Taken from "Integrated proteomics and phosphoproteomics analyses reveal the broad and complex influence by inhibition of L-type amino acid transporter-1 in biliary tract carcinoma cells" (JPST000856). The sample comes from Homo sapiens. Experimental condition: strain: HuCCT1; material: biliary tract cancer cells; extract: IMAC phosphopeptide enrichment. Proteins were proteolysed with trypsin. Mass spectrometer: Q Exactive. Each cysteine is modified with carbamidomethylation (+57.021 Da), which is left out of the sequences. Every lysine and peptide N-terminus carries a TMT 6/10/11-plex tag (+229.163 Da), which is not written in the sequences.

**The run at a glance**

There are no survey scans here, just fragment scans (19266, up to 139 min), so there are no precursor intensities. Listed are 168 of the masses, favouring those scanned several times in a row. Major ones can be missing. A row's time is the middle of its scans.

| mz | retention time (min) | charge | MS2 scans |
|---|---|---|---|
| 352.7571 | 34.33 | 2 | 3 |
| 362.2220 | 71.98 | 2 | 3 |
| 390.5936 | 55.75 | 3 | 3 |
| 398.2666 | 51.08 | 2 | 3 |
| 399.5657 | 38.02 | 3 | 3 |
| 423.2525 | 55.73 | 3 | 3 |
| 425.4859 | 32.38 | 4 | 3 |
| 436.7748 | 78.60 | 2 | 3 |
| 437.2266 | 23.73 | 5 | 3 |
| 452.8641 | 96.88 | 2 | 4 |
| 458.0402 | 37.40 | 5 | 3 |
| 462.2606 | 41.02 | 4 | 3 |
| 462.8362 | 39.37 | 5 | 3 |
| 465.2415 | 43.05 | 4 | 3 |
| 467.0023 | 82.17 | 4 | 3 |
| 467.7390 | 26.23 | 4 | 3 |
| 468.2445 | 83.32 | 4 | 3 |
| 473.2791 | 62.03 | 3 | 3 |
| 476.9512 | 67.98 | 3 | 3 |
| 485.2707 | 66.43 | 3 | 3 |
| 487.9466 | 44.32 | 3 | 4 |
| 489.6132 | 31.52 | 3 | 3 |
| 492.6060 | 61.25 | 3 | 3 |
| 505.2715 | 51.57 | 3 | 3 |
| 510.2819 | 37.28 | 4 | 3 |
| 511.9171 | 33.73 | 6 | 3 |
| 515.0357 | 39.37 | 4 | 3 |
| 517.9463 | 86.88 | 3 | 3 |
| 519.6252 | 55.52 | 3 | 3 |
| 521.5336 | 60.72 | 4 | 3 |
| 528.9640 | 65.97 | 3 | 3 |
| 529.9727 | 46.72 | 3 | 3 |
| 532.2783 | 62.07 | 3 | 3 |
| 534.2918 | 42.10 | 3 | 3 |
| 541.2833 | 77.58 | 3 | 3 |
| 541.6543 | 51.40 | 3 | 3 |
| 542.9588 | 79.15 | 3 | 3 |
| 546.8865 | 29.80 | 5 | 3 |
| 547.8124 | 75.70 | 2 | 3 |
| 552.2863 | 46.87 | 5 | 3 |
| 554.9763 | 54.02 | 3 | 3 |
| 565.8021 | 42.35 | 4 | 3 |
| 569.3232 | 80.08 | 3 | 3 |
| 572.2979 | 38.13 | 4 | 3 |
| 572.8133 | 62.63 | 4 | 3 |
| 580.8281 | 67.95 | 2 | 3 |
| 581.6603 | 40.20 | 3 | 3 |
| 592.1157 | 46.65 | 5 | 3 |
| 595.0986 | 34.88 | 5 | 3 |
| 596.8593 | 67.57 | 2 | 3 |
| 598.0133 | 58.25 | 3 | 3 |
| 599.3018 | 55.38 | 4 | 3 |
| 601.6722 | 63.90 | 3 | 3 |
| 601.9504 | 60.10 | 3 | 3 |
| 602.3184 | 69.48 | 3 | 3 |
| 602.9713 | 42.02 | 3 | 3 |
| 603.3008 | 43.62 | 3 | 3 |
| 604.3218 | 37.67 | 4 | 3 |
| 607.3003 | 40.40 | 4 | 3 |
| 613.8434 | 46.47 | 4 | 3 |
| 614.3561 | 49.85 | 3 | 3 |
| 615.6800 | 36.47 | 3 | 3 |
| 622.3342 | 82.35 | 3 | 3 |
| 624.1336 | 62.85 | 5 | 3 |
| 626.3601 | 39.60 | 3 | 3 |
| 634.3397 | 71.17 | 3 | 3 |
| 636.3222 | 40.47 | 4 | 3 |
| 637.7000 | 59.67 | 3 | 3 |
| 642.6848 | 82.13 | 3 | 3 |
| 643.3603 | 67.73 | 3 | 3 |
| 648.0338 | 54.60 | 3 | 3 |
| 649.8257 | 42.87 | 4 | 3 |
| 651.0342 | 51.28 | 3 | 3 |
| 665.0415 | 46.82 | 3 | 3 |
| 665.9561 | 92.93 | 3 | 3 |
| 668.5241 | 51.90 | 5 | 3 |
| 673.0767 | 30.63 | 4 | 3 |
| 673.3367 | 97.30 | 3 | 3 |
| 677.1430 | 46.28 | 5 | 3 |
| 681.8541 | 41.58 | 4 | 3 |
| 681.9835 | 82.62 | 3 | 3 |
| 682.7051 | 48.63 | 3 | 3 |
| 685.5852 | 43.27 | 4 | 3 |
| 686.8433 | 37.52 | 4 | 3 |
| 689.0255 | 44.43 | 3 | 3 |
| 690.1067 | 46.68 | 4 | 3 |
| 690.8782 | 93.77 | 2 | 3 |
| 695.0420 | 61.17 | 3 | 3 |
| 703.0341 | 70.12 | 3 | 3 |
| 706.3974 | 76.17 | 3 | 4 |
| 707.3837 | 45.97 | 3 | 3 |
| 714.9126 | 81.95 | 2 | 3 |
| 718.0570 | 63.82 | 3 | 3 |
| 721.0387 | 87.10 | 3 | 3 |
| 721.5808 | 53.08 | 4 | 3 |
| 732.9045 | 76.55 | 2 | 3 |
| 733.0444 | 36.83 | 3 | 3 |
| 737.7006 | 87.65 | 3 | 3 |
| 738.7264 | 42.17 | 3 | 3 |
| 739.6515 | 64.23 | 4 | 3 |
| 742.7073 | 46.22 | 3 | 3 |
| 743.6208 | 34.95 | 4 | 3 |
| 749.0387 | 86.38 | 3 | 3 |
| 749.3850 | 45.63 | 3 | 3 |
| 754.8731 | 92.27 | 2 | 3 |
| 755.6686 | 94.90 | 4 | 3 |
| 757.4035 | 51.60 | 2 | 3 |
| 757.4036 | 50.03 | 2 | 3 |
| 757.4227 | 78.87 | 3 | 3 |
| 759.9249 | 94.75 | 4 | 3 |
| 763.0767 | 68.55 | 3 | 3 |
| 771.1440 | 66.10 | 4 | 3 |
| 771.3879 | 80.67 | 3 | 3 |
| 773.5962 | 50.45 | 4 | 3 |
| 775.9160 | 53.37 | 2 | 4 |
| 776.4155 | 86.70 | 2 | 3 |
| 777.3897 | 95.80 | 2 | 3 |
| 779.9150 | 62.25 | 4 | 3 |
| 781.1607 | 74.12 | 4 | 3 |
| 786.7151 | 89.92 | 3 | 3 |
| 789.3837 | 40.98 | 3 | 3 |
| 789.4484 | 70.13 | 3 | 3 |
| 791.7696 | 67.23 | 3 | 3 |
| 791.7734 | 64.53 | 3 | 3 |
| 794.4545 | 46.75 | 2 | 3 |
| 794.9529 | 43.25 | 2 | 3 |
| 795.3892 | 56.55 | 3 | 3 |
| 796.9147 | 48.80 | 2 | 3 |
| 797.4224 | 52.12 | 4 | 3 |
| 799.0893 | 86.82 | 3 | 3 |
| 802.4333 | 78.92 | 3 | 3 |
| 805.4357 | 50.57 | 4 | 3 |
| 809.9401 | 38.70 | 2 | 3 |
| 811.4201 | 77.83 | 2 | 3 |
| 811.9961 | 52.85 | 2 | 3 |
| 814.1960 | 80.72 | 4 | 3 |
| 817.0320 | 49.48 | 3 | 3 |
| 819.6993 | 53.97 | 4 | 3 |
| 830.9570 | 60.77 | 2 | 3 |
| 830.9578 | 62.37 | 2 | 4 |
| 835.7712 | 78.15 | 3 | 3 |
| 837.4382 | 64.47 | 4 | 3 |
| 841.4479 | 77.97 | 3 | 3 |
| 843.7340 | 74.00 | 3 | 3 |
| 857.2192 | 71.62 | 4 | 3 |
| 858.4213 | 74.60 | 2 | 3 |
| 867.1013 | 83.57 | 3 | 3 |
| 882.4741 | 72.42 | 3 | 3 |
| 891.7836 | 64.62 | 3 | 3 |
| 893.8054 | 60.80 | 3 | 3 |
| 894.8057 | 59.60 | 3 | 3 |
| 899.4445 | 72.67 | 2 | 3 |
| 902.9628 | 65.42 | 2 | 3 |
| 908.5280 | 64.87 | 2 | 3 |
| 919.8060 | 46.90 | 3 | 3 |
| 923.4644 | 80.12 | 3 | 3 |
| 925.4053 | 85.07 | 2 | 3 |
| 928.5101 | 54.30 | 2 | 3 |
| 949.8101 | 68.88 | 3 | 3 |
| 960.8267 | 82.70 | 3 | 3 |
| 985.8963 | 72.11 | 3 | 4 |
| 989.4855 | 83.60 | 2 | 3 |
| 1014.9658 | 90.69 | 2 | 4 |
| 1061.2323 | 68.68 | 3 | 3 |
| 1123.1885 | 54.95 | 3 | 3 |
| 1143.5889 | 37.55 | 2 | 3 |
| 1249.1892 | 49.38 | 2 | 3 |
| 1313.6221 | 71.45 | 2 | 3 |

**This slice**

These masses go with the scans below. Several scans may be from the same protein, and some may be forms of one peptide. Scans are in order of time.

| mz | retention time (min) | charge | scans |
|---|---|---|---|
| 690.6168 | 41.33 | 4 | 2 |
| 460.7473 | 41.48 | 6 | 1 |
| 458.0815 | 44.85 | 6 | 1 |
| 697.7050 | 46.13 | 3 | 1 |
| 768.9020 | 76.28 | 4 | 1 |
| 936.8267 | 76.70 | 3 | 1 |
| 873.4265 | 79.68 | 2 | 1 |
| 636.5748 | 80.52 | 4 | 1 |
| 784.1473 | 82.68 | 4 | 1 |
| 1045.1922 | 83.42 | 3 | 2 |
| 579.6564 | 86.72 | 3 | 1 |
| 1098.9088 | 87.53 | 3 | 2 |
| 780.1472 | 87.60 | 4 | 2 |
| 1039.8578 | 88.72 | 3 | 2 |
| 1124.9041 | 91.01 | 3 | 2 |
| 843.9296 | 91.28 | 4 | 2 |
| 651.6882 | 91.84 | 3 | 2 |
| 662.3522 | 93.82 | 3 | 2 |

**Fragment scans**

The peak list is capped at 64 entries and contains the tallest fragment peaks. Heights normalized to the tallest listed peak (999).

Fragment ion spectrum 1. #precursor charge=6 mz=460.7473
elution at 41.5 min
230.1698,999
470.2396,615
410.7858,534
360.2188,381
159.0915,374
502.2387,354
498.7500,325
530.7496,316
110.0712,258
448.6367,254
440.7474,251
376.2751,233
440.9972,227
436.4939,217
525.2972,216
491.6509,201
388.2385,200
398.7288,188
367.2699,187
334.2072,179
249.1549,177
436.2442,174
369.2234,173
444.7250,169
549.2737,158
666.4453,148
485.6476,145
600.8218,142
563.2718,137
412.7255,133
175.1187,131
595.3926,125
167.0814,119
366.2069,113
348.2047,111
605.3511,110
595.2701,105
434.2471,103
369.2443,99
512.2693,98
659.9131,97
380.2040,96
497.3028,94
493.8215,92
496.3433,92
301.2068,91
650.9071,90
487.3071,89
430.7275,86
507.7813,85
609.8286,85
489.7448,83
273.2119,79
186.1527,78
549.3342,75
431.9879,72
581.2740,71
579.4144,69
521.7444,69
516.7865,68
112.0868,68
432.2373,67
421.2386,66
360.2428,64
Suggested sequence: RPM(+15.99)EEDGEEKSPS(+79.97)KK - weak, 55%; else RPM(+15.99)EEDGEEKS(+79.97)PSKK - very weak, 35%
Too few site-determining ions to place the modification firmly.
Explained peaks under the best match:
112.09 → imm. R-NH3
230.17 → cleaved tag
367.27 → y2++
376.28 → y1
380.20 → b4++
444.73 → b5++
493.82 → y5-H3PO4++
502.24 → b6++
521.74 → b7-H2O++
530.75 → b7++
595.27 → b8++

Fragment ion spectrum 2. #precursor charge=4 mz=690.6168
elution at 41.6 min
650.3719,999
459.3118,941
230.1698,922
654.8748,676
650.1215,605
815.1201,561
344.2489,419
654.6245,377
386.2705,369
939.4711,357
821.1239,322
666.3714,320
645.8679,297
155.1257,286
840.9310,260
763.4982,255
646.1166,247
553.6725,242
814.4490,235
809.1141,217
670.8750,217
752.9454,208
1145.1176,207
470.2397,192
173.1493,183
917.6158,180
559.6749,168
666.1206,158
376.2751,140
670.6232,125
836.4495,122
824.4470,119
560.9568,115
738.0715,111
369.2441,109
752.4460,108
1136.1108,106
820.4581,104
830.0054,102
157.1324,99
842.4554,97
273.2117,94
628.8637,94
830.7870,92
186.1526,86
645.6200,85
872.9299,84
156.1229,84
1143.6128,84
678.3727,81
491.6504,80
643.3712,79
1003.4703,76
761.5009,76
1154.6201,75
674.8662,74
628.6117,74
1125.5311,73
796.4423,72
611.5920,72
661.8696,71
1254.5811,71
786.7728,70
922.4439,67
Suggested sequence: RPM(+15.99)EEDGEEKS(+79.97)PSKK - strong, 90%
Explained peaks:
230.17 → cleaved tag
376.28 → y1
386.27 → b1
459.31 → y4++
666.12 → prec-H3PO4++++
666.37 → prec-H3PO4++++ 13C
824.45 → b5-CH4SO
830.01 → y9-H3PO4++
872.93 → b11-H3PO4++
917.62 → y4
939.47 → b6-CH4SO
1003.47 → b6
1125.53 → b8-CH4SO
1254.58 → b9-CH4SO

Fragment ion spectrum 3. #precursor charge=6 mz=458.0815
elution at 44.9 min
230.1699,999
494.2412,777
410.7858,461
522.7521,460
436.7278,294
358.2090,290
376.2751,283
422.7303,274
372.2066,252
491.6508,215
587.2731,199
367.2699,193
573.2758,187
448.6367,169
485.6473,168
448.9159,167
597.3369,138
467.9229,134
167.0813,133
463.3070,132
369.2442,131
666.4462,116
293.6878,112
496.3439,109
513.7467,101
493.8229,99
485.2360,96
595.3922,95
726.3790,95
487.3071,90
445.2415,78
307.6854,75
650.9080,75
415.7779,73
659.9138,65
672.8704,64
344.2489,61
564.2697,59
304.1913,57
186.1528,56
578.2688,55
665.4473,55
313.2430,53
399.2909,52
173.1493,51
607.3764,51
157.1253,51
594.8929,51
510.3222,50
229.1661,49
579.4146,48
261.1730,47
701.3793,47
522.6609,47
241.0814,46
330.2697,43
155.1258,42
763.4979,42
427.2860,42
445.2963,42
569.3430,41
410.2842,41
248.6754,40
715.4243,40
Suggested sequence: RPMEEDGEEKSPS(+79.97)KK - moderate, 70%; else RPMEEDGEEKS(+79.97)PSKK - very weak, 30%
Too few site-determining ions to place the modification firmly.
Explained peaks under the best match:
230.17 → cleaved tag
307.69 → b3++
367.27 → y2++
372.21 → b4++
376.28 → y1
436.73 → b5++
485.24 → b6-H2O++
493.82 → y5-H3PO4++
494.24 → b6++
513.75 → b7-H2O++
522.75 → b7++
578.27 → b8-H2O++
587.27 → b8++
597.34 → b3-NH3
726.38 → b4-NH3

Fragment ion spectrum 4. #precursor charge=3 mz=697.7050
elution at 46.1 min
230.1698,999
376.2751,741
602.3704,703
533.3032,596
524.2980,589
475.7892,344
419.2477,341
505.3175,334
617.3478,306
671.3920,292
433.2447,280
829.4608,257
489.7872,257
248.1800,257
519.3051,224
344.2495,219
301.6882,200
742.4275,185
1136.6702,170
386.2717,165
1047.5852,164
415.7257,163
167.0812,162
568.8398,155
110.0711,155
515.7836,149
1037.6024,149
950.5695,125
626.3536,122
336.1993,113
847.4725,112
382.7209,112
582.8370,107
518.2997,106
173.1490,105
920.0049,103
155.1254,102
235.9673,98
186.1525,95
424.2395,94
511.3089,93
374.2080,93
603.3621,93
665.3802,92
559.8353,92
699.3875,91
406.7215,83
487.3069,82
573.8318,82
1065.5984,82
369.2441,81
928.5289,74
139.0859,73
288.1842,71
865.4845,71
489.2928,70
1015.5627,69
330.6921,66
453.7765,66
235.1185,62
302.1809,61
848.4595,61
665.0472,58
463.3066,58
Suggested sequence: RPHGSTLSVSAS(+79.97)PEK - very strong, 99%
Explained peaks:
110.07 → imm. H
230.17 → cleaved tag
235.12 → int(PH)
301.69 → y3++
302.18 → b3-NH3++
330.69 → b4-NH3++
336.20 → y4-H3PO4++
374.21 → b5-NH3++
376.28 → y1
382.72 → b5++
386.27 → b1
424.24 → b6-H2O++
433.24 → b6++
487.31 → y2-H2O
489.79 → b7++
505.32 → y2
524.30 → b8-H2O++
533.30 → b8++
573.83 → b9-H2O++
582.84 → b9++
602.37 → y3
617.35 → b10-H2O++
626.35 → b10++
665.05 → prec-H3PO4+++
665.38 → prec-H3PO4+++ 13C
671.39 → y4-H3PO4
742.43 → y5-H3PO4
829.46 → y6-H3PO4
847.47 → b6-H2O
848.46 → b6-NH3
865.48 → b6
928.53 → y7-H3PO4
1015.56 → y8-H3PO4
1037.60 → a8
1047.59 → b8-H2O
1065.60 → b8

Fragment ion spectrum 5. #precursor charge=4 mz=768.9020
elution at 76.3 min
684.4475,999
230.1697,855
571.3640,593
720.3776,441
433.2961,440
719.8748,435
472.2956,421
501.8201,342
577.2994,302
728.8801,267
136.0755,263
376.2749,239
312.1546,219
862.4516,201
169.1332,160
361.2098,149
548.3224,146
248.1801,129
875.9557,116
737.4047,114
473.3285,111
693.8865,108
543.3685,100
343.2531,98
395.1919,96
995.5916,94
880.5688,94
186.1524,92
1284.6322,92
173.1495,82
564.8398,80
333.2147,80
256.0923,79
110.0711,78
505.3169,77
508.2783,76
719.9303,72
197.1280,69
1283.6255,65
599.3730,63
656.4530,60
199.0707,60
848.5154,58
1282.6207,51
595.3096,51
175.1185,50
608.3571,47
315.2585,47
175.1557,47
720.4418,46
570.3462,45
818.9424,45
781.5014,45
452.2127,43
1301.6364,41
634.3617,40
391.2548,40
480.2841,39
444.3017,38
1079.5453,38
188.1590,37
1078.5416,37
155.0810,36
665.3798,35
Suggested sequence: IEVLPVDTGAGGY(+79.97)SGNSGSPKN(+0.98)GK - strong, 90%
Explained peaks:
136.08 → imm. Y
169.13 → int(PV-CO)
197.13 → int(PV)
230.17 → cleaved tag
312.15 → int(PVD)
315.26 → a1
343.25 → b1
376.27 → y1
433.30 → y2
444.30 → a2
472.30 → b2
501.82 → y5++
543.37 → a3
548.32 → y3
564.84 → y7-H2O++
570.35 → int(PKN(+0.98))
571.36 → b3
599.37 → int(GSPK)
608.36 → y8-H2O++
656.45 → a4
665.38 → y9-H2O++
684.45 → b4
693.89 → y10-H2O++
737.40 → y11-H2O++
781.50 → b5
880.57 → b6
995.59 → b7

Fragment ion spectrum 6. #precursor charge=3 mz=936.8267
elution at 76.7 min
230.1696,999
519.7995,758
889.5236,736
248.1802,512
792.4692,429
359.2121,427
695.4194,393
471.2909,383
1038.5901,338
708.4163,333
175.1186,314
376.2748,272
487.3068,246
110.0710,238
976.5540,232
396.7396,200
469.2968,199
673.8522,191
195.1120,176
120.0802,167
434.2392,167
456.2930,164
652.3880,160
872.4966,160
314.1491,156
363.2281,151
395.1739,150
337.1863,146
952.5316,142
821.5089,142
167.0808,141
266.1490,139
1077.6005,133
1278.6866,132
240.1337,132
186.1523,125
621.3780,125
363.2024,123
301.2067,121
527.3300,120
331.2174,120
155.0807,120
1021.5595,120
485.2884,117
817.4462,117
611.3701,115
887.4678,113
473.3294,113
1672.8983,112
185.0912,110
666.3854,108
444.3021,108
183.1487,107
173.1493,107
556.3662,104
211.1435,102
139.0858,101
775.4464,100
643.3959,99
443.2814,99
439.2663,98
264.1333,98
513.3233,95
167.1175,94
Suggested sequence: EIPRPFS(+79.97)PPVTSNTSPPPAAPLAR - very strong, 99%
Explained peaks:
120.08 → imm. F
167.08 → int(SP-H2O)
167.12 → int(PP-CO)
175.12 → y1
183.15 → int(IP-CO)
185.09 → int(SP)
195.11 → int(PP)
211.14 → int(IP)
230.17 → cleaved tag
240.13 → int(PAA)
266.15 → int(PPA)
331.22 → a1
337.19 → int(PPAA)
359.21 → b1
363.20 → int(PPPA)
363.23 → b4++
396.74 → y8++
434.24 → int(PPPAA)
439.27 → y4-NH3
444.30 → a2
456.29 → y4
485.29 → b6++
519.80 → b7-H3PO4++
527.33 → y5
666.39 → b10-H3PO4++
695.42 → y7
708.42 → b4-NH3
775.45 → y8-NH3
792.47 → y8
817.45 → b13-H3PO4++
872.50 → y9-NH3
889.52 → y9
976.55 → y10
1038.59 → b7-H3PO4
1077.60 → y11
1278.69 → y13
1672.90 → y17

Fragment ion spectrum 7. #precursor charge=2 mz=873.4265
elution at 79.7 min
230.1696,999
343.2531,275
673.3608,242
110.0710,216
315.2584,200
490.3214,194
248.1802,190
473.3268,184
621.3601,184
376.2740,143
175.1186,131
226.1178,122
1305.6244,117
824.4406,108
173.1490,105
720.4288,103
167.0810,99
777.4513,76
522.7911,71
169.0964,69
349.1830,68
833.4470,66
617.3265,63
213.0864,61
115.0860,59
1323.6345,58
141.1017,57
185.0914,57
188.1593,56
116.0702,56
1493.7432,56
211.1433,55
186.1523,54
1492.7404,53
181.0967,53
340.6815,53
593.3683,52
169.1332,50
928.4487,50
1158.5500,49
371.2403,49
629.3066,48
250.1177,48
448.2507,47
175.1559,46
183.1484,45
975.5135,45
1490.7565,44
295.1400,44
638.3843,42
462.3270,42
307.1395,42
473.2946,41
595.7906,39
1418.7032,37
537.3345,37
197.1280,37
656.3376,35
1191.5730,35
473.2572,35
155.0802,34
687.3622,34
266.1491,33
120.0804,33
Suggested sequence: IFMVGES(+79.97)PQVSSR - very strong, 99%
Explained peaks:
120.08 → imm. F
175.12 → y1
230.17 → cleaved tag
315.26 → a1
343.25 → b1
349.18 → y3
448.25 → y4
462.33 → a2
490.32 → b2
593.37 → a3
621.36 → b3
656.34 → y6-NH3
673.36 → y6
720.43 → b4
777.45 → b5
824.44 → prec-H3PO4++
928.45 → y9-H3PO4
975.51 → b7-H3PO4
1158.55 → y11-H3PO4
1305.62 → y12-H3PO4

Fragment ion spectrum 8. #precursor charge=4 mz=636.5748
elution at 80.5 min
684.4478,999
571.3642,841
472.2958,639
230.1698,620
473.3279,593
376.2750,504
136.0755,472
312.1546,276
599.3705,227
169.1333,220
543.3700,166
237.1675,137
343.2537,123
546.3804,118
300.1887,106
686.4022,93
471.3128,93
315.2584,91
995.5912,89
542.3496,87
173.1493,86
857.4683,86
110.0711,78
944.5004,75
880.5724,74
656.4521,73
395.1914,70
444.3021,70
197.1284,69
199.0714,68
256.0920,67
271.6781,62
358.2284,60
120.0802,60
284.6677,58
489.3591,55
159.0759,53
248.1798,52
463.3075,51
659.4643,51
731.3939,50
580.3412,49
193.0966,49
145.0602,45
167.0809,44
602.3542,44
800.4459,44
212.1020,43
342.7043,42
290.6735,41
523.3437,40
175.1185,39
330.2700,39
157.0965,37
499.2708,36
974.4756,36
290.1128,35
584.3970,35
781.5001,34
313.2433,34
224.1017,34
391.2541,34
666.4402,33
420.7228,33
Relative to scan 5, the neutral mass is about 529.31 Da lighter. Shared peaks include that scan's b1, b2, b3, b4, b5, b6, b7 and y1. Moved by the same mass, divided by the ion's charge: that scan's y5++ to 237.17 (y2++ here).
Suggested sequence: IEVLPVDTGAGGYSGNSGS(+79.97)PK - very strong, 99%
Explained peaks:
136.08 → imm. Y
145.06 → int(SG)
159.08 → int(TG)
169.13 → int(PV-CO)
197.13 → int(PV)
230.17 → cleaved tag
237.17 → y2++
271.68 → y3-H3PO4++
300.19 → y4-H3PO4++
312.15 → y3-NH3++
315.26 → a1
343.25 → b1
376.28 → y1
444.30 → a2
472.30 → b2
473.33 → y2
542.35 → y3-H3PO4
543.37 → a3
571.36 → b3
599.37 → y4-H3PO4
656.45 → a4
666.44 → b4-H2O
684.45 → b4
686.40 → y5-H3PO4
781.50 → b5
800.45 → y6-H3PO4
857.47 → y7-H3PO4
880.57 → b6
944.50 → y8-H3PO4
995.59 → b7

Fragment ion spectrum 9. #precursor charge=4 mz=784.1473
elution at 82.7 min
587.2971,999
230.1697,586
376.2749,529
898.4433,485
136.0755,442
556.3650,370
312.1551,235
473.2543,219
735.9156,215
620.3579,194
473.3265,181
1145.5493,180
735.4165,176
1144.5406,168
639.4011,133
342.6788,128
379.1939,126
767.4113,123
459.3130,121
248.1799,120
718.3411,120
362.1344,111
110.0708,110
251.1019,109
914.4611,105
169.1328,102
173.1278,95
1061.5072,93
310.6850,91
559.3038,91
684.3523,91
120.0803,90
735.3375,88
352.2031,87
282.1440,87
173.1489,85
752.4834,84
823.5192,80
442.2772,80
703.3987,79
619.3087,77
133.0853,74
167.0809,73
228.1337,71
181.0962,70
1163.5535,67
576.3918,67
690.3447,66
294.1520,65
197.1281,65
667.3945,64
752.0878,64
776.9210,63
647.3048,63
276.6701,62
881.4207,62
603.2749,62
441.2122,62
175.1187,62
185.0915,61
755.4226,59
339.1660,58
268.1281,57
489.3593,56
Suggested sequence: NENPVDYTVQIPPSTTYAIT(+79.97)PM(+15.99)K - strong, 90%
Explained peaks:
136.08 → imm. Y
167.08 → int(PS-H2O)
169.13 → int(PV-CO)
185.09 → int(PS)
197.13 → int(PV)
228.13 → int(VQ)
230.17 → cleaved tag
282.14 → int(PPS)
310.69 → y3++
312.16 → int(PVD)
352.20 → y4-H3PO4++
376.27 → y1
459.31 → y2-CH4SO
473.25 → b2
556.37 → y3-CH4SO
559.30 → a3
587.30 → b3
620.36 → y3
647.30 → int(PPSTTY)
684.35 → b4
703.40 → y4-H3PO4
767.41 → y12-H3PO4++
881.42 → b6-NH3
898.44 → b6
914.46 → y5
1061.51 → b7
1144.54 → b8-H2O
1145.55 → b8-H2O 13C

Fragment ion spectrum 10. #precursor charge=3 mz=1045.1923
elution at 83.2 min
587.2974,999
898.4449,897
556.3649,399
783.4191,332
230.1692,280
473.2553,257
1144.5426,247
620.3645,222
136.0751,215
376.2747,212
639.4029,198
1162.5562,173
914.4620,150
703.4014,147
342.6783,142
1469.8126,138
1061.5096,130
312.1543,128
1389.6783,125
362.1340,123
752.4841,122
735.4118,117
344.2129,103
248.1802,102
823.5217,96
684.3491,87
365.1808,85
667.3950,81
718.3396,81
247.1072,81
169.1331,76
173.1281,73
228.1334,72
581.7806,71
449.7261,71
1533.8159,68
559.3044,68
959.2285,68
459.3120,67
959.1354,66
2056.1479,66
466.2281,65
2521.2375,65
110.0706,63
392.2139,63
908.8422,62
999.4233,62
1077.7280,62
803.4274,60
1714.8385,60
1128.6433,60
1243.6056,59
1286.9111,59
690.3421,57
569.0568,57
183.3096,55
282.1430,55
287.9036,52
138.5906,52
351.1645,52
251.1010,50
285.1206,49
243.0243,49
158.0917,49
Same neutral mass as scan 9, in a different charge state and at about the same time. The peaks in common include that scan's b2, b3, b4, b6, b7, y1, y3 and y5.
Suggested sequence: NENPVDYTVQIPPSTTYAIT(+79.97)PM(+15.99)K - very strong, 99%
Explained peaks:
136.08 → imm. Y
228.13 → int(VQ)
230.17 → cleaved tag
282.14 → int(PPS)
312.15 → int(PVD)
344.21 → b1
376.27 → y1
459.31 → y2-CH4SO
473.26 → b2
556.36 → y3-CH4SO
559.30 → a3
587.30 → b3
620.36 → y3
684.35 → b4
703.40 → y4-H3PO4
783.42 → b5
898.44 → b6
914.46 → y5
1061.51 → b7
1144.54 → b8-H2O
1162.56 → b8
1243.61 → b9-H2O
1389.68 → b10
1533.82 → y12-H3PO4

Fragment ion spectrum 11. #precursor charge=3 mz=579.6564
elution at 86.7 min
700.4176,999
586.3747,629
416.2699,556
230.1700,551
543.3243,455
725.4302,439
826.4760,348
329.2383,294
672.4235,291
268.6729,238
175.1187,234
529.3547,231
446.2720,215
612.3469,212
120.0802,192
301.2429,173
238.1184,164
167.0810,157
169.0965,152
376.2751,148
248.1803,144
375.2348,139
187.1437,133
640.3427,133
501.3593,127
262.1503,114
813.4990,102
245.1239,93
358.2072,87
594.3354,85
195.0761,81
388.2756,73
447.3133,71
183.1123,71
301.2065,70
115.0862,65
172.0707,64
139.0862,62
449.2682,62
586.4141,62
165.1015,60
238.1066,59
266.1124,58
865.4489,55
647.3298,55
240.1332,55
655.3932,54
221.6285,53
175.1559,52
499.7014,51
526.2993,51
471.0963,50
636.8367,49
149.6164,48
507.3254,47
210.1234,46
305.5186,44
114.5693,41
Suggested sequence: VSIGNITLS(+79.97)PAISR - very strong, 99%
Explained peaks:
169.10 → int(PA)
172.07 → int(GN)
175.12 → y1
230.17 → cleaved tag
245.12 → y2-NH3
262.15 → y2
301.24 → a1
329.24 → b1
358.21 → y3-NH3
375.23 → y3
388.28 → a2
416.27 → b2
446.27 → y4
501.36 → a3
526.30 → y5-NH3
529.35 → b3
543.32 → y5
586.37 → b4
612.35 → y6-H3PO4
672.42 → a5
700.42 → b5
725.43 → y7-H3PO4
813.50 → b6
826.48 → y8-H3PO4

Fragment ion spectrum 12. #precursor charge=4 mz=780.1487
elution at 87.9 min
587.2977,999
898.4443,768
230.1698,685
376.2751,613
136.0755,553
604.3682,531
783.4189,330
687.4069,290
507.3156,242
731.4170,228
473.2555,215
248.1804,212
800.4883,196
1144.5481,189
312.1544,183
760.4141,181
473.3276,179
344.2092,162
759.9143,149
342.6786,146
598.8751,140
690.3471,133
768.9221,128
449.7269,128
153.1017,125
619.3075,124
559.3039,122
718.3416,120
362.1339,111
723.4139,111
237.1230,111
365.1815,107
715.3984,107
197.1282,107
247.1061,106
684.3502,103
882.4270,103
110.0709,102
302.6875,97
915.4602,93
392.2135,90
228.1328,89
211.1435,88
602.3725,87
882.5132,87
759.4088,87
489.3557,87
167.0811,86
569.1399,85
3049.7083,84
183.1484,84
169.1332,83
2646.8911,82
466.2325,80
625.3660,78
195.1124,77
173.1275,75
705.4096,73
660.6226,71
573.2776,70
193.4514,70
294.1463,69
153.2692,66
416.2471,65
Compared with scan 10, this peptide measures about 15.99 Da lighter. Shared peaks include that scan's b1, b2, b3, b4, b5, b6 and y1. Moved by the same mass: that scan's y3 to 604.37.
Suggested sequence: NENPVDYTVQIPPSTTYAIT(+79.97)PMK - strong, 85%
Explained peaks:
136.08 → imm. Y
169.13 → int(PV-CO)
183.15 → int(IP-CO)
195.11 → int(PP)
197.13 → int(PV)
211.14 → int(IP)
228.13 → int(VQ)
230.17 → cleaved tag
302.69 → y3++
312.15 → int(PVD)
344.21 → b1
376.28 → y1
473.26 → b2
507.32 → y2
559.30 → a3
587.30 → b3
604.37 → y3
684.35 → b4
687.41 → y4-H3PO4
759.41 → y12-H3PO4++
759.91 → y12-H3PO4++ 13C
760.41 → y12-H3PO4++ 13C2
783.42 → b5
800.49 → y5-H3PO4
898.44 → b6
1144.55 → b8-H2O

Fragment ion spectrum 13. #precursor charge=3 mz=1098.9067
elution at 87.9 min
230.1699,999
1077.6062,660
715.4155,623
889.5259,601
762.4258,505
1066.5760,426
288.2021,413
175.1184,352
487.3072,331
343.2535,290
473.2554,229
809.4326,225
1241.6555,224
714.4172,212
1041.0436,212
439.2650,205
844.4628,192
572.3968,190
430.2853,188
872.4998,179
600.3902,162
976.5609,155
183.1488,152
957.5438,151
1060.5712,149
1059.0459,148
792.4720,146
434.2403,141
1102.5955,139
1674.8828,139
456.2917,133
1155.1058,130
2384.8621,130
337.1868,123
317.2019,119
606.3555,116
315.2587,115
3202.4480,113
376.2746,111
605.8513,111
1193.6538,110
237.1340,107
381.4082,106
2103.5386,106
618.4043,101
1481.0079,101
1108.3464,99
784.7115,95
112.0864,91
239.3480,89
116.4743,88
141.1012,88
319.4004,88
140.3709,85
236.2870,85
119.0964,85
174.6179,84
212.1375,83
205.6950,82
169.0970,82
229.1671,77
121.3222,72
Suggested sequence: LSGIN(+0.98)EIPRPFS(+79.97)PPVTSNTSPPPAAPLAR picked at isotope +1 - strong, 90%
Explained peaks:
112.09 → imm. R-NH3
141.10 → int(PA-CO)
169.10 → int(PA)
175.12 → y1
230.17 → cleaved tag
315.26 → a1
337.19 → int(PPAA)
343.25 → b1
430.29 → b2
434.24 → int(PPPAA)
439.27 → y4-NH3
456.29 → y4
487.31 → b3
572.40 → a4
600.39 → b4
605.85 → b9++
606.36 → b9++ 13C
715.42 → b5
762.43 → b12-H3PO4++
792.47 → y8
844.46 → b6
872.50 → y9-NH3
889.53 → y9
957.54 → b7
976.56 → y10
1060.57 → y11-NH3
1077.61 → y11

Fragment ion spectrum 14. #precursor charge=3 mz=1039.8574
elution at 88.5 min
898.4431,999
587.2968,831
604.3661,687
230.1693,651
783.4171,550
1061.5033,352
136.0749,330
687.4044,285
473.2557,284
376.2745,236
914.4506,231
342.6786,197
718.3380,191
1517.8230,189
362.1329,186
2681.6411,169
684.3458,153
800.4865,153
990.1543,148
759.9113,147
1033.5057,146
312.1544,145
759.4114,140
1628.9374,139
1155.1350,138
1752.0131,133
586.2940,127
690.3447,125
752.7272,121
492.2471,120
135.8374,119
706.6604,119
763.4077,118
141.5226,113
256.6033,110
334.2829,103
Same neutral mass as scan 12, in a different charge state. Shared peaks include scan 12's b2, b3, b4, b5, b6, y1 and y3.
Suggested sequence: NENPVDYTVQIPPSTTYAIT(+79.97)PMK - very strong, 99%
Explained peaks:
136.07 → imm. Y
230.17 → cleaved tag
312.15 → int(PVD)
376.27 → y1
473.26 → b2
492.25 → int(YTVQ)
587.30 → b3
604.37 → y3
684.35 → b4
687.40 → y4-H3PO4
759.41 → y12-H3PO4++
759.91 → y12-H3PO4++ 13C
783.42 → b5
800.49 → y5-H3PO4
898.44 → b6
1033.51 → a7
1061.50 → b7
1517.82 → y12-H3PO4

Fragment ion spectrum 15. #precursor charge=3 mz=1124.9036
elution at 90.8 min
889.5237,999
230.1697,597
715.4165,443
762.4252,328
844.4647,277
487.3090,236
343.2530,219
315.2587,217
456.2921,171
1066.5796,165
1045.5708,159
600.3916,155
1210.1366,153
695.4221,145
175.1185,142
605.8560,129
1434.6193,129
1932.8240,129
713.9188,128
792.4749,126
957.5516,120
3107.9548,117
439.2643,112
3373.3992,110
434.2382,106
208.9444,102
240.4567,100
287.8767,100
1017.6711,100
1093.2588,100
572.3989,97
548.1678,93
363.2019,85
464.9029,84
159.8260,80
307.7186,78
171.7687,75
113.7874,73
Suggested sequence: LSGINEIPRPFS(+79.97)PPVTSNTS(+79.97)PPPAAPLAR - weak, 45%; else LSGINEIPRPFSPPVTS(+79.97)NTS(+79.97)PPPAAPLAR - very weak, 10%; else LSGINEIPRPFSPPVT(+79.97)SNTS(+79.97)PPPAAPLAR - very weak, 10%; else LSGINEIPRPFS(+79.97)PPVTS(+79.97)NTSPPPAAPLAR - very weak, 5%
Too few site-determining ions to place the modification firmly.
Explained peaks under the best match:
175.12 → y1
230.17 → cleaved tag
315.26 → a1
343.25 → b1
363.20 → int(PPPA)
434.24 → int(PPPAA)
439.26 → y4-NH3
456.29 → y4
487.31 → b3
572.40 → a4
600.39 → b4
695.42 → y7
792.47 → y8
889.52 → y9

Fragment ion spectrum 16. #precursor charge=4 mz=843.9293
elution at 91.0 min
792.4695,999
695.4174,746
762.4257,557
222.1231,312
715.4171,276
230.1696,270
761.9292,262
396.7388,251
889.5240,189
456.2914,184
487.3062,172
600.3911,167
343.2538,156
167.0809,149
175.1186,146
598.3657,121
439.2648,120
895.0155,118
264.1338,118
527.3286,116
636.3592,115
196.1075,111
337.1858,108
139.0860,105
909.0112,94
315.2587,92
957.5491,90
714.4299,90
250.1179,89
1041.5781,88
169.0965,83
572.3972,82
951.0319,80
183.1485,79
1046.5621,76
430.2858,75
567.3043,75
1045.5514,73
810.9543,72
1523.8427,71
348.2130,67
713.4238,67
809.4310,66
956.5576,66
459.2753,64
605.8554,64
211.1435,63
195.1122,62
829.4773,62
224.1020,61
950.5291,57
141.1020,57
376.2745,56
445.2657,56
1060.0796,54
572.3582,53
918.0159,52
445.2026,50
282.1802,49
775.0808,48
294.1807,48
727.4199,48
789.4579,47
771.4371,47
Compared with scan 6, this peptide measures about 564.23 Da heavier. Shared peaks include scan 6's y1, y4, y5, y7, y8, y8++ and y9.
Suggested sequence: LSGINEIPRPFS(+79.97)PPVTSNTS(+79.97)PPPAAPLAR - weak, 60%; else LSGINEIPRPFS(+79.97)PPVTS(+79.97)NTSPPPAAPLAR - very weak, 10%; else LSGINEIPRPFS(+79.97)PPVT(+79.97)SNTSPPPAAPLAR - very weak, 10%; else LSGINEIPRPFS(+79.97)PPVTSNT(+79.97)SPPPAAPLAR - very weak, 5%
Too few site-determining ions to place the modification firmly.
Explained peaks under the best match:
141.10 → int(PA-CO)
169.10 → int(PA)
175.12 → y1
183.15 → int(IP-CO)
195.11 → int(PP)
211.14 → int(IP)
230.17 → cleaved tag
282.18 → int(APL)
294.18 → int(PPV)
315.26 → a1
337.19 → int(PPAA)
343.25 → b1
348.21 → y7++
396.74 → y8++
430.29 → b2
439.26 → y4-NH3
445.27 → y9++
456.29 → y4
487.31 → b3
527.33 → y5
572.40 → a4
598.37 → y6
600.39 → b4
695.42 → y7
714.43 → b5
727.42 → b11++
761.93 → b12-H3PO4++
792.47 → y8
889.52 → y9
956.56 → b7

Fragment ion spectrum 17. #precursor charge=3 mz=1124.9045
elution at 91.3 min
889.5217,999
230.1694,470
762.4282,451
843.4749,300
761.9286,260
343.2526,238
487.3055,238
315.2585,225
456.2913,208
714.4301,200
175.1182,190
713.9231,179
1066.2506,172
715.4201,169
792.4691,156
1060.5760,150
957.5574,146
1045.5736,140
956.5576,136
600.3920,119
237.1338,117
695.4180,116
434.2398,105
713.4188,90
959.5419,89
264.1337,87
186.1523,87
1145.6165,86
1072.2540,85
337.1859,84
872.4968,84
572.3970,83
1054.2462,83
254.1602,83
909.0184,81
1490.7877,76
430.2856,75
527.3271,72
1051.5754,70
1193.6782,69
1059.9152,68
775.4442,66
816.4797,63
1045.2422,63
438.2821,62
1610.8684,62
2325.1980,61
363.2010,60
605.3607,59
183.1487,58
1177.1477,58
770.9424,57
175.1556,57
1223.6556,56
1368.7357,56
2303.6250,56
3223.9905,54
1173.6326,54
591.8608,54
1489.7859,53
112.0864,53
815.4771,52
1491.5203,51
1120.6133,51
Relative to scan 6, this peptide measures about 564.23 Da heavier. Shared peaks include that scan's y1, y4, y5, y7, y8 and y9.
Suggested sequence: LSGINEIPRPFS(+79.97)PPVTSNTS(+79.97)PPPAAPLAR - moderate, 70%; else LSGINEIPRPFS(+79.97)PPVTSNT(+79.97)SPPPAAPLAR - very weak, 5%; else LSGINEIPRPFSPPVTS(+79.97)NTS(+79.97)PPPAAPLAR - very weak, 5%; else LSGINEIPRPFS(+79.97)PPVTS(+79.97)NTSPPPAAPLAR - very weak, 5%
Too few site-determining ions to place the modification firmly.
Explained peaks under the best match:
112.09 → imm. R-NH3
175.12 → y1
230.17 → cleaved tag
254.16 → int(PR)
315.26 → a1
337.19 → int(PPAA)
343.25 → b1
363.20 → int(PPPA)
430.29 → b2
434.24 → int(PPPAA)
438.28 → y4-H2O
456.29 → y4
487.31 → b3
527.33 → y5
572.40 → a4
600.39 → b4
605.36 → b9++
695.42 → y7
714.43 → b5
761.93 → b12-H3PO4++
762.43 → b12-H3PO4++ 13C
775.44 → y8-NH3
792.47 → y8
815.48 → a6
843.47 → b6
872.50 → y9-NH3
889.52 → y9
956.56 → b7
957.56 → b7 13C
1173.63 → y12-H3PO4

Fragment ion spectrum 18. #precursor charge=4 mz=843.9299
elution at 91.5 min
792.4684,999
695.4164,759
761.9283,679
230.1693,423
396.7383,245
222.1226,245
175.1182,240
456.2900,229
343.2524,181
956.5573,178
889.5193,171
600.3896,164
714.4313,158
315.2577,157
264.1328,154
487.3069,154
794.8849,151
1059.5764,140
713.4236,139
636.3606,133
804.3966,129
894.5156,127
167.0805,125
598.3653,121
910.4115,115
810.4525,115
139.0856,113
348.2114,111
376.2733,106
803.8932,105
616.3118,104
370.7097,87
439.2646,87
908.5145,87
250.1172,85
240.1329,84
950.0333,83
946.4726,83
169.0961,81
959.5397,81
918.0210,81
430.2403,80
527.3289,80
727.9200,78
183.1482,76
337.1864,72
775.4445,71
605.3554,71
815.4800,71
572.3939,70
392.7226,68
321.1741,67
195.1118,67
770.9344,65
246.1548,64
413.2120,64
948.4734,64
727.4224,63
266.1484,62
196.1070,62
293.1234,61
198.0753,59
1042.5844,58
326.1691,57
Relative to scan 6, this peptide measures about 564.23 Da heavier. Shared peaks include scan 6's y1, y4, y5, y7, y8, y8++ and y9.
Suggested sequence: LSGINEIPRPFS(+79.97)PPVTSNTS(+79.97)PPPAAPLAR - strong, 85%; else LSGINEIPRPFS(+79.97)PPVTSNT(+79.97)SPPPAAPLAR - very weak, 10%
Too few site-determining ions to place the modification firmly.
Explained peaks under the best match:
169.10 → int(PA)
175.12 → y1
195.11 → int(PP)
230.17 → cleaved tag
240.13 → int(PAA)
246.15 → y2
266.15 → int(PPA)
315.26 → a1
337.19 → int(PPAA)
343.25 → b1
348.21 → y7++
396.74 → y8++
439.26 → y4-NH3
456.29 → y4
487.31 → b3
527.33 → y5
572.39 → a4
598.37 → y6
600.39 → b4
605.36 → b9++
695.42 → y7
714.43 → b5
727.42 → b11++
727.92 → b11++ 13C
761.93 → b12-H3PO4++
775.44 → y8-NH3
792.47 → y8
810.45 → b13-H3PO4++
889.52 → y9
908.51 → b15-H3PO4++
956.56 → b7

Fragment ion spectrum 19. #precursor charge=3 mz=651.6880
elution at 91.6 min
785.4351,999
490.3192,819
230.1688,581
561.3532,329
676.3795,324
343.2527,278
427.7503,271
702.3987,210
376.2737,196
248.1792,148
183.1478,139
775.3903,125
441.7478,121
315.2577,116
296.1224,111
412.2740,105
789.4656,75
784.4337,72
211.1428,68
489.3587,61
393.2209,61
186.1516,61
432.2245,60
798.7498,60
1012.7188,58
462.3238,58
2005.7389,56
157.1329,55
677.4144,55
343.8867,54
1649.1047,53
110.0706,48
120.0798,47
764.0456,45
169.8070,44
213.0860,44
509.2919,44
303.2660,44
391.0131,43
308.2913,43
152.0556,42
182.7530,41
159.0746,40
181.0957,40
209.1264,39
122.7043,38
Suggested sequence: LFPDT(+79.97)PLALDANK - very strong, 99%
Explained peaks:
120.08 → imm. F
183.15 → int(PL-CO)
211.14 → int(PL)
213.09 → int(PD)
230.17 → cleaved tag
315.26 → a1
343.25 → b1
376.27 → y1
462.32 → a2
490.32 → b2
561.35 → y3
676.38 → y4
702.40 → b4
785.44 → b5-H3PO4
789.47 → y5

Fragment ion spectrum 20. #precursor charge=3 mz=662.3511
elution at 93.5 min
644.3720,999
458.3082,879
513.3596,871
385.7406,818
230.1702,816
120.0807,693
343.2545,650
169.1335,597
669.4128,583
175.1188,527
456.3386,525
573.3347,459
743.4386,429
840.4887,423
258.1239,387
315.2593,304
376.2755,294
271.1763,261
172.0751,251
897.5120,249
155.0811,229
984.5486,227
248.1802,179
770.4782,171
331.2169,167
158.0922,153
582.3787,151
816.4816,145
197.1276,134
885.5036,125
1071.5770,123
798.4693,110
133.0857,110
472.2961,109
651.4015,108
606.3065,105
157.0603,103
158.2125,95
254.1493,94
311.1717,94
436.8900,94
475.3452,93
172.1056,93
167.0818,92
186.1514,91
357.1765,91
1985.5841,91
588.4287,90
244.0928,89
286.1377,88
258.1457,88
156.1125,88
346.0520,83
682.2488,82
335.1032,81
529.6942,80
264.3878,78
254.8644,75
Suggested sequence: LLGS(+79.97)SFSSGPVADGIIR - moderate, 65%; else LLGSS(+79.97)FSSGPVADGIIR - very weak, 35%
Too few site-determining ions to place the modification firmly.
Explained peaks under the best match:
120.08 → imm. F
155.08 → int(GP)
158.09 → y1-NH3
169.13 → int(PV-CO)
175.12 → y1
197.13 → int(PV)
230.17 → cleaved tag
244.09 → int(ADG)
254.15 → int(GPV)
271.18 → y2-NH3
286.14 → int(VAD)
315.26 → a1
343.25 → b1
357.18 → int(ADGI)
456.34 → b2
458.31 → y4
513.36 → b3
573.33 → y5
582.38 → b4-H3PO4
644.37 → y6
669.41 → b5-H3PO4
743.44 → y7
816.48 → b6-H3PO4
840.49 → y8
897.51 → y9
984.55 → y10
1071.58 → y11

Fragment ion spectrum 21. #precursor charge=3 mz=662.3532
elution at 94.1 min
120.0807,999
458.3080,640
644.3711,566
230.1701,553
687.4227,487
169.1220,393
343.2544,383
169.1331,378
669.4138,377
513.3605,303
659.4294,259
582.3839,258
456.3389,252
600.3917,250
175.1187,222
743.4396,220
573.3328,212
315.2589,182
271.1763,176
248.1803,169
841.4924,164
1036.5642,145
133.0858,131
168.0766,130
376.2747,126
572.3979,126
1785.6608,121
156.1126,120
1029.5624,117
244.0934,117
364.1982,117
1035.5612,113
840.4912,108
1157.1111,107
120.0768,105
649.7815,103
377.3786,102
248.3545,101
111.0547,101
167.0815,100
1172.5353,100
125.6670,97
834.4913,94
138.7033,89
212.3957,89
Suggested sequence: LLGSSFS(+79.97)SGPVADGIIR - weak, 50%; else LLGSSFSS(+79.97)GPVADGIIR - weak, 40%
Too few site-determining ions to place the modification firmly.
Explained peaks under the best match:
120.08 → imm. F
175.12 → y1
230.17 → cleaved tag
244.09 → int(ADG)
271.18 → y2-NH3
315.26 → a1
343.25 → b1
456.34 → b2
458.31 → y4
513.36 → b3
572.40 → a4
573.33 → y5
582.38 → b4-H2O
600.39 → b4
644.37 → y6
659.43 → a5
669.41 → b5-H2O
687.42 → b5
743.44 → y7
834.49 → b6
840.49 → y8

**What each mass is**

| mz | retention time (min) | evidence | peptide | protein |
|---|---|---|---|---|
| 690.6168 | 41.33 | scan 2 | RPM(+15.99)EEDGEEKS(+79.97)PSKK | ILF3 |
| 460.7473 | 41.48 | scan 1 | RPM(+15.99)EEDGEEKSPS(+79.97)KK (site uncertain) | ILF3 |
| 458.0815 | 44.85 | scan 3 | RPMEEDGEEKSPS(+79.97)KK (site uncertain) | ILF3 |
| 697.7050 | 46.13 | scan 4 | RPHGSTLSVSAS(+79.97)PEK | USP6NL |
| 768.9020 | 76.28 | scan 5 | IEVLPVDTGAGGY(+79.97)SGNSGSPKN(+0.98)GK | USP6NL |
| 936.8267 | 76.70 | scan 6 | EIPRPFS(+79.97)PPVTSNTSPPPAAPLAR | FCHO2 |
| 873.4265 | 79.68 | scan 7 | IFMVGES(+79.97)PQVSSR | HELB |
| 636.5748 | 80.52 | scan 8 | IEVLPVDTGAGGYSGNSGS(+79.97)PK | USP6NL |
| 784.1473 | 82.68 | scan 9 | NENPVDYTVQIPPSTTYAIT(+79.97)PM(+15.99)K | ILF3 |
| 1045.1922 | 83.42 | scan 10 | NENPVDYTVQIPPSTTYAIT(+79.97)PM(+15.99)K | ILF3 |
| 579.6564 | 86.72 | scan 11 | VSIGNITLS(+79.97)PAISR | FCHO2 |
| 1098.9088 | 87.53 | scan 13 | LSGIN(+0.98)EIPRPFS(+79.97)PPVTSNTSPPPAAPLAR picked at isotope +1 | FCHO2 |
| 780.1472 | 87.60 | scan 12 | NENPVDYTVQIPPSTTYAIT(+79.97)PMK | ILF3 |
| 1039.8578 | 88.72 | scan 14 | NENPVDYTVQIPPSTTYAIT(+79.97)PMK | ILF3 |
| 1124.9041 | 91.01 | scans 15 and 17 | LSGINEIPRPFS(+79.97)PPVTSNTS(+79.97)PPPAAPLAR (site uncertain) | FCHO2 |
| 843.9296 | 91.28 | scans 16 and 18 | LSGINEIPRPFS(+79.97)PPVTSNTS(+79.97)PPPAAPLAR (site uncertain) | FCHO2 |
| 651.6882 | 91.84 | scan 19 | LFPDT(+79.97)PLALDANK | ILF3 |
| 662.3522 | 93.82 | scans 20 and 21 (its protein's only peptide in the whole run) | LLGS(+79.97)SFSSGPVADGIIR (site uncertain) | SPRY2 (rests on one peptide) |

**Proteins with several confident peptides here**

- Scans 1, 2, 3, 9, 10, 12, 14 and 19: 3 peptides of Interleukin enhancer-binding factor 3 (ILF3, Q12906). These scans cover residues 349-386 and 588-600 of its 894 residues.
- Scans 4, 5 and 8: 3 peptides of USP6 N-terminal-like protein (USP6NL, Q92738). These scans cover residues 669-683 and 698-721 of its 828 residues.
- Scans 6, 11, 13, 16, 17 and 18: 3 peptides of F-BAR domain only protein 2 (FCHO2, Q0JRZ9). These scans cover residues 379-392 and 477-505 of its 810 residues. Scan 15 may belong here too.